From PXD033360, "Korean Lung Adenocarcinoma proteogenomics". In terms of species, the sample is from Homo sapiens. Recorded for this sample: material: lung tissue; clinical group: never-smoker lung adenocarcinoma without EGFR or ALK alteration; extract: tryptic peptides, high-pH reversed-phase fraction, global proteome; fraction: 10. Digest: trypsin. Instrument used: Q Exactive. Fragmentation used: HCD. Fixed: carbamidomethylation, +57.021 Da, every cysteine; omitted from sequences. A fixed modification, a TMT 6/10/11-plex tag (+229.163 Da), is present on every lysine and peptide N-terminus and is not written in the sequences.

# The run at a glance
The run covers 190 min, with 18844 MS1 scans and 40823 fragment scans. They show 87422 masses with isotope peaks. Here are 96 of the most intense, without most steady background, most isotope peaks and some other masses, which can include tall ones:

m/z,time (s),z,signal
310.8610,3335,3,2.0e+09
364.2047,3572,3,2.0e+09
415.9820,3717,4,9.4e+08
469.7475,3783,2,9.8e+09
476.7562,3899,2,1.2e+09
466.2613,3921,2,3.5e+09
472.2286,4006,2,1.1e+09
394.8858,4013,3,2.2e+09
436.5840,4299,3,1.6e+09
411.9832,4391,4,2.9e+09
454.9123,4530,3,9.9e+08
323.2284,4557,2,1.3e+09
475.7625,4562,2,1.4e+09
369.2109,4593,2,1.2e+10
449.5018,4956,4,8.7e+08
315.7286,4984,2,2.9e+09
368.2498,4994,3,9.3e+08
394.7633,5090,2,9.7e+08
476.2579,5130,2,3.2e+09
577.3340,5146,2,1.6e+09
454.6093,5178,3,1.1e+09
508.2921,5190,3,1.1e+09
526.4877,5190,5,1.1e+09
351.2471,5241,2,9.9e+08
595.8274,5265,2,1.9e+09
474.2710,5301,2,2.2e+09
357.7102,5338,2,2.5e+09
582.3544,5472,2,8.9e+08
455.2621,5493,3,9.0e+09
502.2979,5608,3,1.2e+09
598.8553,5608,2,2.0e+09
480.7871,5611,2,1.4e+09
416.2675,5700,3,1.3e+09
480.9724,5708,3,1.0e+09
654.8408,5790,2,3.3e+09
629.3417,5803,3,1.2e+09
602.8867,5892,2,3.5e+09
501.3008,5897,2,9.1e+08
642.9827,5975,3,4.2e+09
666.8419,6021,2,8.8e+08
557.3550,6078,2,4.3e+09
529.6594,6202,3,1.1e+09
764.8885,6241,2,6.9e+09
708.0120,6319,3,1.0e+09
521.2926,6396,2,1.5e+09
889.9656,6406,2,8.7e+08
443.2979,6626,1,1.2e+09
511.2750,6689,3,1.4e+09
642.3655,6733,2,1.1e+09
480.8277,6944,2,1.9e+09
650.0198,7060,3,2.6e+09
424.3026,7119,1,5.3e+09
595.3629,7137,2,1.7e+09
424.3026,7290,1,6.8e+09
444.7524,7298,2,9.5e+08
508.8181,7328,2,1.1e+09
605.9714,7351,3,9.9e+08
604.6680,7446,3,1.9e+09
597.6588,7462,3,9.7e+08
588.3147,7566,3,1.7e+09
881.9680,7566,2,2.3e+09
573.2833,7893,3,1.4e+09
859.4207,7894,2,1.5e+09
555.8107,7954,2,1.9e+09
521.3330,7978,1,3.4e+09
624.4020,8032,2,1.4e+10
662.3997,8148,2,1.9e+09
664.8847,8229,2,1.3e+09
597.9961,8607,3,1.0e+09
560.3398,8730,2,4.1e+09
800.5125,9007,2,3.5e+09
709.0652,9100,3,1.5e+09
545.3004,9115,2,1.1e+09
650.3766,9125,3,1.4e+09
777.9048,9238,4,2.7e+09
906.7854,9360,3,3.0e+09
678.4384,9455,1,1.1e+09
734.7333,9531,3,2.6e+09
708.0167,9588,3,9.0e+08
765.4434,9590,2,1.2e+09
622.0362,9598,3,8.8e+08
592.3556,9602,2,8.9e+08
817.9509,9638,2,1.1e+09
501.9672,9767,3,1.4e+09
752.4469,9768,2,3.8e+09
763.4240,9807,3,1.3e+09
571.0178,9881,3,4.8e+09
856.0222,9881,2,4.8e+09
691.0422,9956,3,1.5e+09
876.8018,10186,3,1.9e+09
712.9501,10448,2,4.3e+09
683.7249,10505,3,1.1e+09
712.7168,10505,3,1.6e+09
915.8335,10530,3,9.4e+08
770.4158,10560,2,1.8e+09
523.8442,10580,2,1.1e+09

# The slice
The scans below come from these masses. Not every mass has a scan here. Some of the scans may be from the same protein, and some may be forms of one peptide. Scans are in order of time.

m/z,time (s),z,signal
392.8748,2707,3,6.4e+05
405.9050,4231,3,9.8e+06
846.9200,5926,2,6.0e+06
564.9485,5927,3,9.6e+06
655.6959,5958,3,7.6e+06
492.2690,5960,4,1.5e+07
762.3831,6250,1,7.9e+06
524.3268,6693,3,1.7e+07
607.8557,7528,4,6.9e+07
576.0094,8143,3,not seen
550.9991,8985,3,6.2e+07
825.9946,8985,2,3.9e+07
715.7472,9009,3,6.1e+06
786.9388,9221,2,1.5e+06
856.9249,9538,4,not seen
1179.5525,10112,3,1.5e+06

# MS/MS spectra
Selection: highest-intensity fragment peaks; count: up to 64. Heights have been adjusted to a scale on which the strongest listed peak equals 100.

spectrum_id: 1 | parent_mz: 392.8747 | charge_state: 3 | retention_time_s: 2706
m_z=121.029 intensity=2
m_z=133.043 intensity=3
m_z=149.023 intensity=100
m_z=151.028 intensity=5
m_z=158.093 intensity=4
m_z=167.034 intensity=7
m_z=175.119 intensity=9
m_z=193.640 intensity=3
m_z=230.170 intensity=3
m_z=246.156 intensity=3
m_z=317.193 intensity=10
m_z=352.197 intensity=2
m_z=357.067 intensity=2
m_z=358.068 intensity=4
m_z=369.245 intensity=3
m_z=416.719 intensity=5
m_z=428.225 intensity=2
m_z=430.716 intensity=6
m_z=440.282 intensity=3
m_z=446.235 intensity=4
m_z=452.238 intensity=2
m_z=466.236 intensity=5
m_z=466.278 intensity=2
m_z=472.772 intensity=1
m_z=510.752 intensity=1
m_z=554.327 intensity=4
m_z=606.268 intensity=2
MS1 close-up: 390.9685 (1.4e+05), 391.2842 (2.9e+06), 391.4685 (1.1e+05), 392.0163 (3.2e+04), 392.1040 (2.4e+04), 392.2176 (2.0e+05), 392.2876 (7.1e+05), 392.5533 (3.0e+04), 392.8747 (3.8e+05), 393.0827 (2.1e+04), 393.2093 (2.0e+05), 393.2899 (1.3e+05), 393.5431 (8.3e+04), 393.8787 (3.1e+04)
Marked peaks: 175.119 is y1+ +R | 246.156 is y2+ +A | 317.193 is y3+ +A | 446.235 is y4+ +E | 606.268 is y5+ +C | 193.640 is b1++ +R | 430.716 is b5++ | 466.236 is b6++ +A | 158.093 is y1-NH3+ | 428.225 is y4-H2O+ | 440.282 is b2-NH3+ | 554.327 is b3-NH3+ | 133.043 is C(cam) immonium | 230.170 is cleaved tag
Assignment: RANCEAAR (prob. 99%)
Source protein: Vigilin (HDLBP, Q00341)

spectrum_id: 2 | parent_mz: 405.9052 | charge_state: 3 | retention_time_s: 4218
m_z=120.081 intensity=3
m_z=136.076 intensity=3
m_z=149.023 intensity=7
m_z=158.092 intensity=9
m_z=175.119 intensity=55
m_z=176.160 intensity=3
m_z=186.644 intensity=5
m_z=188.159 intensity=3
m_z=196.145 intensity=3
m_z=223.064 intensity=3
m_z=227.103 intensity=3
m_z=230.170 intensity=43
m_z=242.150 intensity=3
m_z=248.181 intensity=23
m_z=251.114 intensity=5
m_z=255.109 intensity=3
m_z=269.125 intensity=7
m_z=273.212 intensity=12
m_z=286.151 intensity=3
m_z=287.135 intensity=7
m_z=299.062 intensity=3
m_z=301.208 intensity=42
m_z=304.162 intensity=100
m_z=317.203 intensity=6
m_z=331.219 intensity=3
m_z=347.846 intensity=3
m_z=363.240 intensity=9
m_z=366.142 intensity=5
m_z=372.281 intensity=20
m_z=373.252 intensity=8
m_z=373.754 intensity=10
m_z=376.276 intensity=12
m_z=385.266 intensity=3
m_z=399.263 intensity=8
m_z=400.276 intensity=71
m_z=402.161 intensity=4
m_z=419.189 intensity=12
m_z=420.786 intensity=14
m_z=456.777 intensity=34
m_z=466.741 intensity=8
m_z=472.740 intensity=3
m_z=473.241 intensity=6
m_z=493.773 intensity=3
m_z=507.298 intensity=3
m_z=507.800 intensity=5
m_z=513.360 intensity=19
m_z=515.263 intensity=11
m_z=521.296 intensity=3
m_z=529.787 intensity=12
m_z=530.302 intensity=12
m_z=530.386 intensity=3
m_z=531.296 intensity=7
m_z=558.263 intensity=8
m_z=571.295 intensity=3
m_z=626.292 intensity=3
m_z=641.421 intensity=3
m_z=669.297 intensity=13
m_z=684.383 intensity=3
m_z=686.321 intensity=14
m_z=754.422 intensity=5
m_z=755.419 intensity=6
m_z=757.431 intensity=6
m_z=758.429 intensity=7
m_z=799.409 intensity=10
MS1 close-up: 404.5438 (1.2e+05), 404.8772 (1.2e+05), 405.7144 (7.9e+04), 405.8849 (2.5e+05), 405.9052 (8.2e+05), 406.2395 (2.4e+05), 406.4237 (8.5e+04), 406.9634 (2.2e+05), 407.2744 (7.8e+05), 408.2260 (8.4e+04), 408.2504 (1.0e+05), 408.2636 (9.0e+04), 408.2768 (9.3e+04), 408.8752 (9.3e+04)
Marked peaks: 175.119 is y1+ +R | 304.162 is y2+ +E | 419.189 is y3+ +D | 301.208 is b1+ +A | 400.276 is b2+ +V | 513.360 is b3+ +L | 641.421 is b4+ +Q | 399.263 is b5++ +R | 456.777 is b6++ +D | 521.296 is b7++ +E | 158.092 is y1-NH3+ | 286.151 is y2-H2O+ | 287.135 is y2-NH3+ | 402.161 is y3-NH3+ | 558.263 is y4-NH3+ | 686.321 is y5-NH3+ | 799.409 is y6-NH3+ | 273.212 is a1+ | 372.281 is a2+ | 242.150 is int(LQ) | 230.170 is cleaved tag
Assignment: AVLQRDER (prob. 99%)
Source protein: Protein farnesyltransferase/geranylgeranyltransferase type-1 subunit alpha (FNTA, P49354)

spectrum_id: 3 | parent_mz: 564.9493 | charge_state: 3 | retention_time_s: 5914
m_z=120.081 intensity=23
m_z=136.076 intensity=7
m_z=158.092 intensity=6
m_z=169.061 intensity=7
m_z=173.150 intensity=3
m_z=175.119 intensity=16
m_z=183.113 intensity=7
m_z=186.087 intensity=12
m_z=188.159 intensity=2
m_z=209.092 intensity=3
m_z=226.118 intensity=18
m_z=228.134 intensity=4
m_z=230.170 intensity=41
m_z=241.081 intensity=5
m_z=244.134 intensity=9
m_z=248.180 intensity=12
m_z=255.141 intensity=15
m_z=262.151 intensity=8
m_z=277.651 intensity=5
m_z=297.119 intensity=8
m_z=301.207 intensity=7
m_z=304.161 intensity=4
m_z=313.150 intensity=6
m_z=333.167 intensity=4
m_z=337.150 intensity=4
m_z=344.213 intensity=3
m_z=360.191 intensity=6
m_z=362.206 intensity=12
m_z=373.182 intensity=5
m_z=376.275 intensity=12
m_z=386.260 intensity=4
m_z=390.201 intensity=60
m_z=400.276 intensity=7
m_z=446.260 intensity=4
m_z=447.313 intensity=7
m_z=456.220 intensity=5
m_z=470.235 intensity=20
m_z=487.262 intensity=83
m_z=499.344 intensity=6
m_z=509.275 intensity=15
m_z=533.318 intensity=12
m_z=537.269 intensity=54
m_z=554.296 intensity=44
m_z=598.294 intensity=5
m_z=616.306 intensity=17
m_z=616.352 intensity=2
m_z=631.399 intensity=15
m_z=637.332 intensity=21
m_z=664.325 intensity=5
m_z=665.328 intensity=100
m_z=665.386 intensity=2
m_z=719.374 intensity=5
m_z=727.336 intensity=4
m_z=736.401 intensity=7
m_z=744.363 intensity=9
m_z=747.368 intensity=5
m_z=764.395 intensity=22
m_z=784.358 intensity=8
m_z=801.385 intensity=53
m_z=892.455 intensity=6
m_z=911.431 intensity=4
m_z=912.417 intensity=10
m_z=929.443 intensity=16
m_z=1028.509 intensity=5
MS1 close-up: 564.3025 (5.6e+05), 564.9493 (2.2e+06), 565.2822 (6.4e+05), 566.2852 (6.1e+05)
Marked peaks: 175.119 is y1+ +R | 262.151 is y2+ +S | 487.262 is y4+ +PQ | 244.134 is y4++ | 616.306 is y5+ +E | 744.363 is y6+ +Q | 801.385 is y7+ +G | 929.443 is y8+ +Q | 1028.509 is y9+ +V | 390.201 is b1+ +C | 537.269 is b2+ +F | 665.328 is b3+ +Q | 764.395 is b4+ +V | 892.455 is b5+ +Q | 158.092 is y1-NH3+ | 373.182 is y3-NH3+ | 470.235 is y4-NH3+ | 598.294 is y5-H2O+ | 727.336 is y6-NH3+ | 784.358 is y7-NH3+ | 911.431 is y8-H2O+ | 912.417 is y8-NH3+ | 456.220 is y8-H2O++ | 747.368 is b4-NH3+ | 362.206 is a1+ | 509.275 is a2+ | 637.332 is a3+ | 736.401 is a4+ | 186.087 is int(QG) | 226.118 is int(PQ) | 228.134 is int(QV) | 313.150 is int(PQS) | 120.081 is F immonium | 230.170 is cleaved tag
Assignment: CFQVQGQEPQSR (prob. 99%)
Source protein: C-type mannose receptor 2 (MRC2, Q9UBG0)

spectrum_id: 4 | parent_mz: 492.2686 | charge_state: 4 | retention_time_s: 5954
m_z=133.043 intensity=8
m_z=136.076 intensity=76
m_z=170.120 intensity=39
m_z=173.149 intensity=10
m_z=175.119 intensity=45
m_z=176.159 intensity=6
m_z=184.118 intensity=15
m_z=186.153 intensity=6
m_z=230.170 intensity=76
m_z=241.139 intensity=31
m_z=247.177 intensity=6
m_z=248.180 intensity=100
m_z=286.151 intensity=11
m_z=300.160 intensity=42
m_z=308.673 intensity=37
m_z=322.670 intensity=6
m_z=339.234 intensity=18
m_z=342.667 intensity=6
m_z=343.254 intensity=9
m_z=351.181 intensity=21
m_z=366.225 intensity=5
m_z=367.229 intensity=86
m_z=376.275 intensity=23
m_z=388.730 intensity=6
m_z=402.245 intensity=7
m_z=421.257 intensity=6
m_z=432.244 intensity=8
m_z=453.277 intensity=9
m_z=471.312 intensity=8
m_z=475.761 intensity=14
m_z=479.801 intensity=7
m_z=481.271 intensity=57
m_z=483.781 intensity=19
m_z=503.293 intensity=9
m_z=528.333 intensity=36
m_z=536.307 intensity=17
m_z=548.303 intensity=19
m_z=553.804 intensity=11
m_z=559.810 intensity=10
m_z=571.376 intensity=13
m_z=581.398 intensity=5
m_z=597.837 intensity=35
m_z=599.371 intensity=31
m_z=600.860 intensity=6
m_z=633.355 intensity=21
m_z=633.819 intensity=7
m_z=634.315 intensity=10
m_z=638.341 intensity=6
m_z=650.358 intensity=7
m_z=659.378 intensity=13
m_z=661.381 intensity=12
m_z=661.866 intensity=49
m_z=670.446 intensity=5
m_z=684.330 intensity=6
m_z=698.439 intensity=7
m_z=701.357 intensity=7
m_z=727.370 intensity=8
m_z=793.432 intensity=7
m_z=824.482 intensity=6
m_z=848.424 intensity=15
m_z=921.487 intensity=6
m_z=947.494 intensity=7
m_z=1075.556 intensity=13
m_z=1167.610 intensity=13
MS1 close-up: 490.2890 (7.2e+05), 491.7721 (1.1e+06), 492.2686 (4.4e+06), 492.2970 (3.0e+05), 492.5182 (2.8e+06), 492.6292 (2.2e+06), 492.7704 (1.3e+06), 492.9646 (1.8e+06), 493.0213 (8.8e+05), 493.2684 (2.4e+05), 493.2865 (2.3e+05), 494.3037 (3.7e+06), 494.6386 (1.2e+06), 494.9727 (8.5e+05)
Marked peaks: 175.119 is y1+ +R | 388.730 is y7++ | 432.244 is y8++ +S | 475.761 is y9++ +S | 553.804 is y11++ +GV | 633.819 is y12++ +C | 343.254 is b1+ +L | 471.312 is b2+ +Q | 528.333 is b3+ +G | 599.371 is b4+ +A | 698.439 is b5+ +V | 571.376 is a4+ | 670.446 is a5+ | 133.043 is C(cam) immonium | 230.170 is cleaved tag | 634.315 is y12++ 13C
Assignment: LQGAVCGVSSGPPPPRR isolated at M+2 (prob. 90%)
Source protein: C-type mannose receptor 2 (MRC2, Q9UBG0)

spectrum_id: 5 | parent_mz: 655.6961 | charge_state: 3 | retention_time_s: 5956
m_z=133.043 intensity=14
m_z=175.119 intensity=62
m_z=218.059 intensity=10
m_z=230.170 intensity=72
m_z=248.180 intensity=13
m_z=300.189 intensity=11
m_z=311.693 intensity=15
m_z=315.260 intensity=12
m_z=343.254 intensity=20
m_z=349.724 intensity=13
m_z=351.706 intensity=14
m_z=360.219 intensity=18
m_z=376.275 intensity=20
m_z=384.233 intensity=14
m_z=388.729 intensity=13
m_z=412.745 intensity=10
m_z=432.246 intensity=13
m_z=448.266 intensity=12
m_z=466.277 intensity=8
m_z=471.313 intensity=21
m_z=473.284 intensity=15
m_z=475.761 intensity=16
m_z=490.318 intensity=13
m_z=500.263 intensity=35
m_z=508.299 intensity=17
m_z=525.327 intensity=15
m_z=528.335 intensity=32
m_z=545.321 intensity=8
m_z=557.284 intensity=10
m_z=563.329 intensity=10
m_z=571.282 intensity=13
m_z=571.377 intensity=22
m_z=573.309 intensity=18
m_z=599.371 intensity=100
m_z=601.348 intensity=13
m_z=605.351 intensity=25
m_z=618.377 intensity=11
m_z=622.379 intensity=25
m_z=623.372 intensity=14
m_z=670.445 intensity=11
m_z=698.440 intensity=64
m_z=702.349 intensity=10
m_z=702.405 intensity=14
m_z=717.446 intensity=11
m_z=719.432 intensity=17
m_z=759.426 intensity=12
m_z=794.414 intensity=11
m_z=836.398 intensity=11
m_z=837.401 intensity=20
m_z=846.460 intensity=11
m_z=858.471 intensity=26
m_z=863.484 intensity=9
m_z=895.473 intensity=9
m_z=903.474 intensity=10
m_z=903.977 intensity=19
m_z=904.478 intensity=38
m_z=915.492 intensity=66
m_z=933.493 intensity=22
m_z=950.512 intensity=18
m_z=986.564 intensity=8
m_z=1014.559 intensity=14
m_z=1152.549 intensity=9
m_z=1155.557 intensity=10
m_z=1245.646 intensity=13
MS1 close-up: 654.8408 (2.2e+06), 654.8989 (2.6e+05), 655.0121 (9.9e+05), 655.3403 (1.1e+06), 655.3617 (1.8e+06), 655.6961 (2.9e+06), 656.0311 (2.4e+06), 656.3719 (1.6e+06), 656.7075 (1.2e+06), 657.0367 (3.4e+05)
Marked peaks: 175.119 is y1+ +R | 525.327 is y4+ +PPR | 622.379 is y5+ +P | 311.693 is y5++ | 719.432 is y6+ +P | 360.219 is y6++ | 388.729 is y7++ +G | 863.484 is y8+ +S | 432.246 is y8++ | 950.512 is y9+ +S | 475.761 is y9++ | 343.254 is b1+ +L | 471.313 is b2+ +Q | 528.335 is b3+ +G | 599.371 is b4+ +A | 698.440 is b5+ +V | 858.471 is b6+ +C | 915.492 is b7+ +G | 1014.559 is b8+ +V | 1245.646 is b11+ +SSG | 508.299 is y4-NH3+ | 605.351 is y5-NH3+ | 702.405 is y6-NH3+ | 351.706 is y6-NH3++ | 759.426 is y7-NH3+ | 846.460 is y8-NH3+ | 933.493 is y9-NH3+ | 315.260 is a1+ | 571.377 is a4+ | 670.445 is a5+ | 986.564 is a8+ | 218.059 is int(CG) | 448.266 is int(PPPR) | 545.321 is int(PPPPR) | 133.043 is C(cam) immonium | 230.170 is cleaved tag
Assignment: LQGAVCGVSSGPPPPRR isolated at M+1 (prob. 99%)
Source protein: C-type mannose receptor 2 (MRC2, Q9UBG0)

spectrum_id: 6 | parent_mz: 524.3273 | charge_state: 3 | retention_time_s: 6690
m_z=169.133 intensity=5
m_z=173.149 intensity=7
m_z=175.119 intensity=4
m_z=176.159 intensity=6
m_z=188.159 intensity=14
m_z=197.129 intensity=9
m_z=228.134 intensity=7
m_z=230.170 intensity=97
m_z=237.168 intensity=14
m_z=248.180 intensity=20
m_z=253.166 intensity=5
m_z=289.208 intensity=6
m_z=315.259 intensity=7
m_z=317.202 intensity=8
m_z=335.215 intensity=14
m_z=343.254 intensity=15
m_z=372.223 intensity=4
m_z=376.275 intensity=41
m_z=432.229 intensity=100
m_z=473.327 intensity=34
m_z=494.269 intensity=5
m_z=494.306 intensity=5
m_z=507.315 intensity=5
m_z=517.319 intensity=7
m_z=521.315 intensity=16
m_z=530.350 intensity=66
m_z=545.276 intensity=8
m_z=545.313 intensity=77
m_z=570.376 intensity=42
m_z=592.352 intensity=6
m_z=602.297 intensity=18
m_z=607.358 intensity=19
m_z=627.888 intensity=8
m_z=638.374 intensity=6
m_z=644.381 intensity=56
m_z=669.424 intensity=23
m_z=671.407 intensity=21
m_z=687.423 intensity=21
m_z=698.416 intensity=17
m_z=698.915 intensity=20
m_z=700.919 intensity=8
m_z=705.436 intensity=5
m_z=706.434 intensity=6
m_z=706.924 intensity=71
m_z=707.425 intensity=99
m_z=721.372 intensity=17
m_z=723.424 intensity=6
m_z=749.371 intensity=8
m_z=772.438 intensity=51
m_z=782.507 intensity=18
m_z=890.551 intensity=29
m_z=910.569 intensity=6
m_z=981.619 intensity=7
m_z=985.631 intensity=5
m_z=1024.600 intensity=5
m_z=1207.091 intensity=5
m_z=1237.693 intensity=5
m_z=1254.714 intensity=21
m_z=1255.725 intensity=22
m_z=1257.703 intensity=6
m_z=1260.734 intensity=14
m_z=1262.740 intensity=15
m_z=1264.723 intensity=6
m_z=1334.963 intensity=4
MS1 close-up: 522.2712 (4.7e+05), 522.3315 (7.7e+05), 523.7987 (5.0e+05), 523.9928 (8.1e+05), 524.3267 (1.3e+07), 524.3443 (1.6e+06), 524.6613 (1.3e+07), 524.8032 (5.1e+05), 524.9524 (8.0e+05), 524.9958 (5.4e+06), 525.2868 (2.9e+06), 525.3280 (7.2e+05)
Marked peaks: 376.275 is y1+ +K | 473.327 is y2+ +P | 237.168 is y2++ | 530.350 is y3+ +G | 570.376 is y8++ | 627.888 is y9++ +D | 317.202 is b1+ +S | 432.229 is b2+ +D | 545.313 is b3+ +I | 644.381 is b4+ +V | 772.438 is b5+ +Q | 521.315 is b7++ +LR | 669.424 is y4-NH3+ | 335.215 is y4-NH3++ | 782.507 is y5-NH3+ | 910.569 is y6-NH3+ | 1024.600 is b7-NH3+ | 289.208 is a1+ | 517.319 is a3+ | 228.134 is int(VQ) | 230.170 is cleaved tag
Assignment: SDIVQLRGPK (prob. 99%)
Source protein: Vigilin (HDLBP, Q00341)

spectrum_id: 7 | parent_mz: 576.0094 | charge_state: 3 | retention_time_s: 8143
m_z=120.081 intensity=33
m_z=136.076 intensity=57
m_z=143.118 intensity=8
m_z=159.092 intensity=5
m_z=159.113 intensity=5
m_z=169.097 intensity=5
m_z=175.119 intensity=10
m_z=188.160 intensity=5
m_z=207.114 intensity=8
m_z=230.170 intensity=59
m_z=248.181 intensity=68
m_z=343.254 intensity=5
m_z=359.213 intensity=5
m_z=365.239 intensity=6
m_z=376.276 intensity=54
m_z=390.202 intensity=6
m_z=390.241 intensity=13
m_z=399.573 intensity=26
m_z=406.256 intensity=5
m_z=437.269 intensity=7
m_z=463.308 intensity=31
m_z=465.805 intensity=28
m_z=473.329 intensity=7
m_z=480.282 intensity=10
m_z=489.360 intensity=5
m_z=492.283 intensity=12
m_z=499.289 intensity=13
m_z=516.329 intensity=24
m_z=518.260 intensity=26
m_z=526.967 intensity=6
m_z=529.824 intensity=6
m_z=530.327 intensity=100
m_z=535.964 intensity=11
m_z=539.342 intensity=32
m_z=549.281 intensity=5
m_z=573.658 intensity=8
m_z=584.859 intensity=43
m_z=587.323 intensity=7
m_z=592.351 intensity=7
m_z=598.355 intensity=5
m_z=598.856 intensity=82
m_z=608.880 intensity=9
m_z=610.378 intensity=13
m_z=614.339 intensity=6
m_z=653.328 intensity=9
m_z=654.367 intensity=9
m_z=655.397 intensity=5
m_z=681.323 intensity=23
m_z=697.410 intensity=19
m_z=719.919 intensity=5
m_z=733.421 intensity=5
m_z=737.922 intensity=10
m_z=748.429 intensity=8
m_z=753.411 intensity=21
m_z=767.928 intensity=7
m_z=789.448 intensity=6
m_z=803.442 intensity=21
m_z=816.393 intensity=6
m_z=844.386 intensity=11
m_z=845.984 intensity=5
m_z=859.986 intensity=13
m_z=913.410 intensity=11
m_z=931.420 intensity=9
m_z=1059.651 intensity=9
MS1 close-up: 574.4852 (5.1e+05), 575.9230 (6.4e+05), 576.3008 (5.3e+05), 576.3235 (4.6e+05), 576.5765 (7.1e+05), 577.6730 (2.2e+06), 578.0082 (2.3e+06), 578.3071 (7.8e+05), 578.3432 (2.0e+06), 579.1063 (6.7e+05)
Marked peaks: 465.805 is b4++ | 1059.651 is b5+ +E | 598.856 is b6++ +H | 655.397 is b7++ +L | 719.919 is b8++ +E | 748.429 is b9++ +G | 230.170 is cleaved tag
Assignment: TKLEEHLEGIV (prob. 98%)
Source protein: Protein S100-A12 (S100A12, P80511)

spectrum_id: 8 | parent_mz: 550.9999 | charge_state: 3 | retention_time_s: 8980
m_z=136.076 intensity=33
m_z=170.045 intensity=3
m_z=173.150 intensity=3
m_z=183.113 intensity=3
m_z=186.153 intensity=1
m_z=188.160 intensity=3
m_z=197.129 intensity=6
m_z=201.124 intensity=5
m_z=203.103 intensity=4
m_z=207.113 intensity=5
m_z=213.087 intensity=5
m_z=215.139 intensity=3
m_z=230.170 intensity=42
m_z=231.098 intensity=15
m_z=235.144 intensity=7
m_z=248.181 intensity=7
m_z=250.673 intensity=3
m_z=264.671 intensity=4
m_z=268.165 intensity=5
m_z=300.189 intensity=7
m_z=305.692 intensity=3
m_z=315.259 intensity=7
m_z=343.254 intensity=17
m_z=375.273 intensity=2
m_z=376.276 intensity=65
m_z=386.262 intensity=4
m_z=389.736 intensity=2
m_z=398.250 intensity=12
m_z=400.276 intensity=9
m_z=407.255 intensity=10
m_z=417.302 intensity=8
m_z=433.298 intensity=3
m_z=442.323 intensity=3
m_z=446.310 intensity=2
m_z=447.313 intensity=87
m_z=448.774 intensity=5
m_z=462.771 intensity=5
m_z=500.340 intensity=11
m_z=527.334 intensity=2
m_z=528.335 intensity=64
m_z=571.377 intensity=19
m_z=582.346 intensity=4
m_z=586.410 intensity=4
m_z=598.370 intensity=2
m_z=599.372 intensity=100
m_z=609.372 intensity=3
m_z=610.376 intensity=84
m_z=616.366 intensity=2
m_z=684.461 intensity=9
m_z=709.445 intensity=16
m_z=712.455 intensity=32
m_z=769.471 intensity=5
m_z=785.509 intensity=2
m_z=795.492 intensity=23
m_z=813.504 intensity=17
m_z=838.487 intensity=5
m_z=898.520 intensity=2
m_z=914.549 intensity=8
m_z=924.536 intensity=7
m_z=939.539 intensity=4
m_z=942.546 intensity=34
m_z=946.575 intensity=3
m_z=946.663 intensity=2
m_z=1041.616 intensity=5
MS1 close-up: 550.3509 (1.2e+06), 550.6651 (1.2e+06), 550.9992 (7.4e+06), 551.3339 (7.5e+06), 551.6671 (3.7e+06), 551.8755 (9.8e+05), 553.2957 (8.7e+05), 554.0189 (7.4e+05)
Marked peaks: 376.276 is y1+ +K | 447.313 is y2+ +A | 610.376 is y3+ +Y | 305.692 is y3++ | 709.445 is y4+ +V | 838.487 is y5+ +E | 939.539 is y6+ +T | 343.254 is b1+ +L | 400.276 is b2+ +G | 528.335 is b3+ +Q | 599.372 is b4+ +A | 712.455 is b5+ +L | 813.504 is b6+ +T | 942.546 is b7+ +E | 1041.616 is b8+ +V | 582.346 is b4-NH3+ | 795.492 is b6-H2O+ | 924.536 is b7-H2O+ | 315.259 is a1+ | 500.340 is a3+ | 571.377 is a4+ | 684.461 is a5+ | 785.509 is a6+ | 914.549 is a7+ | 197.129 is int(LT-H2O) | 203.103 is int(TE-CO) | 213.087 is int(TE-H2O) | 215.139 is int(LT) | 231.098 is int(TE) | 136.076 is Y immonium | 230.170 is cleaved tag
Assignment: LGQALTEVYAK (prob. 99%)
Source protein: Vigilin (HDLBP, Q00341)

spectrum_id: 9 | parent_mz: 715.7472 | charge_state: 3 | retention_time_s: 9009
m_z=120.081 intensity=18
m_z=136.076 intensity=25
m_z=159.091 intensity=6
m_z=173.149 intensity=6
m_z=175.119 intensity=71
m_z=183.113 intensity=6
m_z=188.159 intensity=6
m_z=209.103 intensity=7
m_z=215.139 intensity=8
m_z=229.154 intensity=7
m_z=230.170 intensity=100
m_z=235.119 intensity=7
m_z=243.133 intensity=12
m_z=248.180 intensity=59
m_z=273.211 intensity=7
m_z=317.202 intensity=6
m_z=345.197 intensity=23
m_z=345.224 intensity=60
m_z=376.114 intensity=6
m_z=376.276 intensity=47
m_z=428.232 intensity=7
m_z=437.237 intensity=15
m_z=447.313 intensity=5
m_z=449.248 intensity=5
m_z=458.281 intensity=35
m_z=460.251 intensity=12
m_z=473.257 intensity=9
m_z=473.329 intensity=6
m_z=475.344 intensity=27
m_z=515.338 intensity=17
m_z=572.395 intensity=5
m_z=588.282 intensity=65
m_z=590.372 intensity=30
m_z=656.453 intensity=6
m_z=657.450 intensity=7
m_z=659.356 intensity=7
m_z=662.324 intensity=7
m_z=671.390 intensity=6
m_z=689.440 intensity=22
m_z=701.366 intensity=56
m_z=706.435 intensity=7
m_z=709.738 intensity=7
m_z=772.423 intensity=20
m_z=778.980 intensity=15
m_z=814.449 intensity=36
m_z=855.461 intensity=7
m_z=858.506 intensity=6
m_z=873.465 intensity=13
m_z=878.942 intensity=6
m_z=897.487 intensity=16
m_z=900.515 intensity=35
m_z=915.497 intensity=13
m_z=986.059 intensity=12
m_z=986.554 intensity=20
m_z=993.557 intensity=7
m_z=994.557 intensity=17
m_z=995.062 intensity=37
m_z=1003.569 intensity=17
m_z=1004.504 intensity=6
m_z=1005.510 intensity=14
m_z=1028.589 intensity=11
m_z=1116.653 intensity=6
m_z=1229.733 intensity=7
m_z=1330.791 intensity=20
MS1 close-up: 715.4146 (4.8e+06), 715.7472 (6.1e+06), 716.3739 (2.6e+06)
Marked peaks: 175.119 is y1+ +R | 345.224 is y3+ +AV | 460.251 is y4+ +D | 1003.569 is y7+ +GKE | 1116.653 is y8+ +I | 1229.733 is y9+ +I | 1330.791 is y10+ +T | 778.980 is y12++ +LI | 345.197 is b1+ +D | 473.257 is b2+ +Q | 588.282 is b3+ +D | 701.366 is b4+ +L | 814.449 is b5+ +I | 915.497 is b6+ +T | 1028.589 is b7+ +I | 900.515 is b12++ | 986.554 is y7-NH3+ | 897.487 is b6-H2O+ | 317.202 is a1+ | 709.738 is p-NH3+++ | 215.139 is int(IT) | 659.356 is int(GKED) | 230.170 is cleaved tag
Assignment: DQDLITIIGKEDAVR isolated at M+1 (prob. 99%)
Source protein: Vigilin (HDLBP, Q00341)

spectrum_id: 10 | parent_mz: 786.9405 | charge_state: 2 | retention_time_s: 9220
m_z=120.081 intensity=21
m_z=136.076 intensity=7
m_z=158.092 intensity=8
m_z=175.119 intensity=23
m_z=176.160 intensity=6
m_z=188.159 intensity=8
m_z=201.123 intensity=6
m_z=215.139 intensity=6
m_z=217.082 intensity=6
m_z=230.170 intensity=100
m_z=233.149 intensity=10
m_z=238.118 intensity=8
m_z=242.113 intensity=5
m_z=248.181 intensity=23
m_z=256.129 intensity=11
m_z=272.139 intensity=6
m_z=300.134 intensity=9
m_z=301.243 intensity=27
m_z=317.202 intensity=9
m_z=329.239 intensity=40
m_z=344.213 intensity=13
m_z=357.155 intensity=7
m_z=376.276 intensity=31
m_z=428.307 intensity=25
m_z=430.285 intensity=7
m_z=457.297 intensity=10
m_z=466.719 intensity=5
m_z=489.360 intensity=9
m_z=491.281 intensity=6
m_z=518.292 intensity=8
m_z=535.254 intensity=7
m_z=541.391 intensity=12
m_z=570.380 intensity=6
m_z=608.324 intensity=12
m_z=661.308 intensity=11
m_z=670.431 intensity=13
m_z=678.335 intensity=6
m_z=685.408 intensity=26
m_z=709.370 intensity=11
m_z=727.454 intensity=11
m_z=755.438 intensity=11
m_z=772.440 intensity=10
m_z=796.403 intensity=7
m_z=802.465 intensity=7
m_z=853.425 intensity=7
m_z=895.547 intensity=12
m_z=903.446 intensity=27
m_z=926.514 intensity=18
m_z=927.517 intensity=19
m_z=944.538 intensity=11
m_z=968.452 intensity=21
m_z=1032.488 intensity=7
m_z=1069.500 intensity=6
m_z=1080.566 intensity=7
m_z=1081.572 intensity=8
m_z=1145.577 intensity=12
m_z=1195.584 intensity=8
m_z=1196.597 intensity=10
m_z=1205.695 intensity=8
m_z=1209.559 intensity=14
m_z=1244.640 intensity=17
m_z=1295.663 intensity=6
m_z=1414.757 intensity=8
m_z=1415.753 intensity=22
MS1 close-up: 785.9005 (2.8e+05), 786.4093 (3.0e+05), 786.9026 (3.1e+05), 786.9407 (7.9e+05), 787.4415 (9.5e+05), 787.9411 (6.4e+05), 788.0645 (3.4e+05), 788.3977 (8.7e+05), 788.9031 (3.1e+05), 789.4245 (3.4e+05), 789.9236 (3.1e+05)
Marked peaks: 175.119 is y1+ +R | 678.335 is y5+ | 903.446 is y8+ +GPA | 1032.488 is y9+ +E | 1145.577 is y10+ +L | 1244.640 is y11+ +V | 329.239 is b1+ +V | 428.307 is b2+ +V | 541.391 is b3+ +L | 670.431 is b4+ +E | 727.454 is b5+ +G | 895.547 is b7+ +PA | 158.092 is y1-NH3+ | 661.308 is y5-NH3+ | 301.243 is a1+ | 357.155 is int(P[Oxidation]WG) | 120.081 is F immonium | 230.170 is cleaved tag
Assignment: VVLEGPAP[Oxidation]WGFR (prob. 45%) / VVLEGPAPW[Oxidation]GFR (prob. 30%) / other (prob. 25%)
Too few site-determining ions to place the modification firmly.
Source protein: PDZ and LIM domain protein 7 (PDLIM7, Q9NR12), if the peptide is right

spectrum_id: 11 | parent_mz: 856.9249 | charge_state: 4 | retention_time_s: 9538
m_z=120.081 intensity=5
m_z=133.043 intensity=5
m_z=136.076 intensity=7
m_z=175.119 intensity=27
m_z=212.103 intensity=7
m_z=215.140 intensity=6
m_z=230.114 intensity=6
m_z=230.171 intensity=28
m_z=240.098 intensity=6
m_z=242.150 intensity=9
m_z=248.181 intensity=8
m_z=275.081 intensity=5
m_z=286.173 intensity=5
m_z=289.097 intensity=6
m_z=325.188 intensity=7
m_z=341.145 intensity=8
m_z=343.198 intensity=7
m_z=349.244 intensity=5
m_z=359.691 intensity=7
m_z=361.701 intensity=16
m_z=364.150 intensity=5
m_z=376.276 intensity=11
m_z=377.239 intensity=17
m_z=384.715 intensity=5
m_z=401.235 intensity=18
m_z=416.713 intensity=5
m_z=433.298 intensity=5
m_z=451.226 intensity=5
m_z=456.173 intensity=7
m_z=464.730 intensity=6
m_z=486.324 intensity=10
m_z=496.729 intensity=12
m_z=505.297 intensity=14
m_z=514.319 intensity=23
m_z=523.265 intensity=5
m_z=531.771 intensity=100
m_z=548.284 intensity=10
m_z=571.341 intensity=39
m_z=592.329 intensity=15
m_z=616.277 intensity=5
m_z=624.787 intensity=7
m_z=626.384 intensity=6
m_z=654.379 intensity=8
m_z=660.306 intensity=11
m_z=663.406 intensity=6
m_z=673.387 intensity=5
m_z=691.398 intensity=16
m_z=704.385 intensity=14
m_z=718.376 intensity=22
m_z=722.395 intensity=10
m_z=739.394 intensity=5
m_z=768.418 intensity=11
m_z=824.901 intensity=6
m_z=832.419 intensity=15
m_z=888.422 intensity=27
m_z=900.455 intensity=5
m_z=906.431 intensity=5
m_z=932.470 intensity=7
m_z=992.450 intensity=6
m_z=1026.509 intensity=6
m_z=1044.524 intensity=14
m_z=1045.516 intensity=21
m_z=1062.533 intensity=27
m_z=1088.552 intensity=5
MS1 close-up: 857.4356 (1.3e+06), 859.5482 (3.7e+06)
Marked peaks: 175.119 is y1+ +R | 722.395 is y5+ | 361.701 is y5++ | 1062.533 is y9+ | 531.771 is y9++ | 824.901 is y14++ | 401.235 is b2+ +GN | 514.319 is b3+ +L | 571.341 is b4+ +G | 718.376 is b5+ +M[Oxidation] | 832.419 is b6+ +N | 992.450 is b7+ +C | 704.385 is y5-H2O+ | 1044.524 is y9-H2O+ | 1045.516 is y9-NH3+ | 654.379 is b5-CH4SO+ | 768.418 is b6-CH4SO+ | 486.324 is a3+ | 212.103 is int(QT-H2O) | 215.140 is int(TL) | 230.114 is int(QT) | 242.150 is int(LQ) | 275.081 is int(NC) | 289.097 is int(CQ) | 325.188 is int(LQT-H2O) | 341.145 is int(DPGA) | 343.198 is int(LQT) | 548.284 is int(DYRI) | 660.306 is int(PGADYR) | 133.043 is C(cam) immonium | 136.076 is Y immonium | 230.171 is cleaved tag
Assignment: GNLGM[Oxidation]NCQQALQTLIQETDPGADYRIDR isolated at M+2 (prob. 85%) / other (prob. 15%)
Source protein: Golgi apparatus protein 1 (GLG1, Q92896)

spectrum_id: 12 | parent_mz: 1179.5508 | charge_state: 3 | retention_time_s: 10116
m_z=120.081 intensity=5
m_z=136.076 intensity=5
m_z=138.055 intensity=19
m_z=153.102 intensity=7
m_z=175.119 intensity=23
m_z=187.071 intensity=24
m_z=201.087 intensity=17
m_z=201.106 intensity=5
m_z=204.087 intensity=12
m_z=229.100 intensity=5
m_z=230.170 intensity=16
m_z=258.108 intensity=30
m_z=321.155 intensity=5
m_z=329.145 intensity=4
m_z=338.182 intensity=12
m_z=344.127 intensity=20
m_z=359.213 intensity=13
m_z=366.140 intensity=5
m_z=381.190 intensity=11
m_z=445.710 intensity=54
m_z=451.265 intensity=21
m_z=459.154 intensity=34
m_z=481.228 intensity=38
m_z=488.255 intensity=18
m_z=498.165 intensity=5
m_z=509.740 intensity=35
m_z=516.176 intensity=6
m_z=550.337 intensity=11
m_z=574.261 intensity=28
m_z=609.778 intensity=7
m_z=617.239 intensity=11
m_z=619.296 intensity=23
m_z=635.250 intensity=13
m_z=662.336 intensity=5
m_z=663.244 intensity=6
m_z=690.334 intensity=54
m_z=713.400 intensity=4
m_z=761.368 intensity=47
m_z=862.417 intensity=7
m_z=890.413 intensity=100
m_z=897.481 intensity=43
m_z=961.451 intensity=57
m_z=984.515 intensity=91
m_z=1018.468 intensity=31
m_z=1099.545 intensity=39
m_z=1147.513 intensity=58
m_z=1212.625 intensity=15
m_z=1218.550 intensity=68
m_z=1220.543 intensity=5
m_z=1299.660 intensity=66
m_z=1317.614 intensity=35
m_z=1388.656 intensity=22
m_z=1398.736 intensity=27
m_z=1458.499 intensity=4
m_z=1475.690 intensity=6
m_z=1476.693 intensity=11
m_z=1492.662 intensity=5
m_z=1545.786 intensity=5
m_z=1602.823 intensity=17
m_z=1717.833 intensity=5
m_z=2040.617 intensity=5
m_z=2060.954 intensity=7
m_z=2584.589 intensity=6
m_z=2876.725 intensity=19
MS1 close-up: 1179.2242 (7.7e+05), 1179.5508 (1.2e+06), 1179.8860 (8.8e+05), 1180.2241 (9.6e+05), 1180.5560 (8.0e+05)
Marked peaks: 175.119 is y1+ +R | 338.182 is y2+ +Y | 451.265 is y3+ +L | 550.337 is y4+ +V | 713.400 is y5+ +Y | 897.481 is y7+ +PS | 984.515 is y8+ +S | 1099.545 is y9+ +D | 1212.625 is y10+ +L | 1299.660 is y11+ +S | 1398.736 is y12+ +V | 1545.786 is y13+ +F | 1602.823 is y14+ +G | 1717.833 is y15+ +D | 2060.954 is y18+ +PMD | 359.213 is b1+ +E | 488.255 is b2+ +E | 619.296 is b3+ +M | 690.334 is b4+ +A | 761.368 is b5+ +A | 890.413 is b6+ +E | 961.451 is b7+ +A | 1018.468 is b8+ +G | 1147.513 is b9+ +E | 1218.550 is b10+ +A | 1317.614 is b11+ +V | 1388.656 is b12+ +A | 1475.690 is b13+ +S | 321.155 is y2-NH3+ | 662.336 is a4+ | 862.417 is a6+ | 187.071 is int(GE) | 201.087 is int(AE) | 201.106 is int(PM-CO) | 229.100 is int(PM) | 258.108 is int(EAG) | 329.145 is int(AEAG) | 344.127 is int(PMD) | 459.154 is int(PMDD) | 516.176 is int(PMDDG) | 663.244 is int(PMDDGF) | 120.081 is F immonium | 136.076 is Y immonium | 230.170 is cleaved tag | 1476.693 is b13+ 13C
Assignment: EEMAAEAGEAVASPMDDGFVSLDSPSYVLYR isolated at M+1 (prob. 99%)
Source protein: Protein farnesyltransferase/geranylgeranyltransferase type-1 subunit alpha (FNTA, P49354)

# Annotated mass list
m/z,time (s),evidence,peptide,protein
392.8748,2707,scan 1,RANCEAAR,HDLBP
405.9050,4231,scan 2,AVLQRDER,FNTA
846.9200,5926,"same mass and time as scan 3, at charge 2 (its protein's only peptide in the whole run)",CFQVQGQEPQSR,MRC2 (rests on one peptide)
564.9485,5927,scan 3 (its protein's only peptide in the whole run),CFQVQGQEPQSR,MRC2 (rests on one peptide)
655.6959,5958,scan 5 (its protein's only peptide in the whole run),LQGAVCGVSSGPPPPRR isolated at M+1,MRC2 (rests on one peptide)
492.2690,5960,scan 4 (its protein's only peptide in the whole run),LQGAVCGVSSGPPPPRR isolated at M+2,MRC2 (rests on one peptide)
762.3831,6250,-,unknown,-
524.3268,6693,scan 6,SDIVQLRGPK,HDLBP
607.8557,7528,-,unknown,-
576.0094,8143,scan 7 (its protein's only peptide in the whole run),TKLEEHLEGIV,S100A12 (rests on one peptide)
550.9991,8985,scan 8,LGQALTEVYAK,HDLBP
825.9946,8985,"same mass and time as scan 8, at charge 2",LGQALTEVYAK,HDLBP
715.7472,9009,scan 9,DQDLITIIGKEDAVR isolated at M+1,HDLBP
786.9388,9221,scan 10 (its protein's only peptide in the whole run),VVLEGPAP[Oxidation]WGFR (only a guess),"PDLIM7, if the peptide is right (rests on one peptide)"
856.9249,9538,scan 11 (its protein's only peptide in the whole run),GNLGM[Oxidation]NCQQALQTLIQETDPGADYRIDR isolated at M+2,GLG1 (rests on one peptide)
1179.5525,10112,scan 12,EEMAAEAGEAVASPMDDGFVSLDSPSYVLYR isolated at M+1,FNTA

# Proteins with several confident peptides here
- Scans 1, 6, 8 and 9: 4 peptides of Vigilin (HDLBP, Q00341). These scans cover residues 350-360, 551-560, 633-640 and 770-784 of its 1268 residues.
- Scans 2 and 12: 2 peptides of Protein farnesyltransferase/geranylgeranyltransferase type-1 subunit alpha (FNTA, P49354). These scans cover residues 37-67 and 105-112 of its 379 residues.
- Scans 3, 4 and 5: 2 peptides of C-type mannose receptor 2 (MRC2, Q9UBG0). These scans cover residues 983-994 and 1238-1254 of its 1479 residues.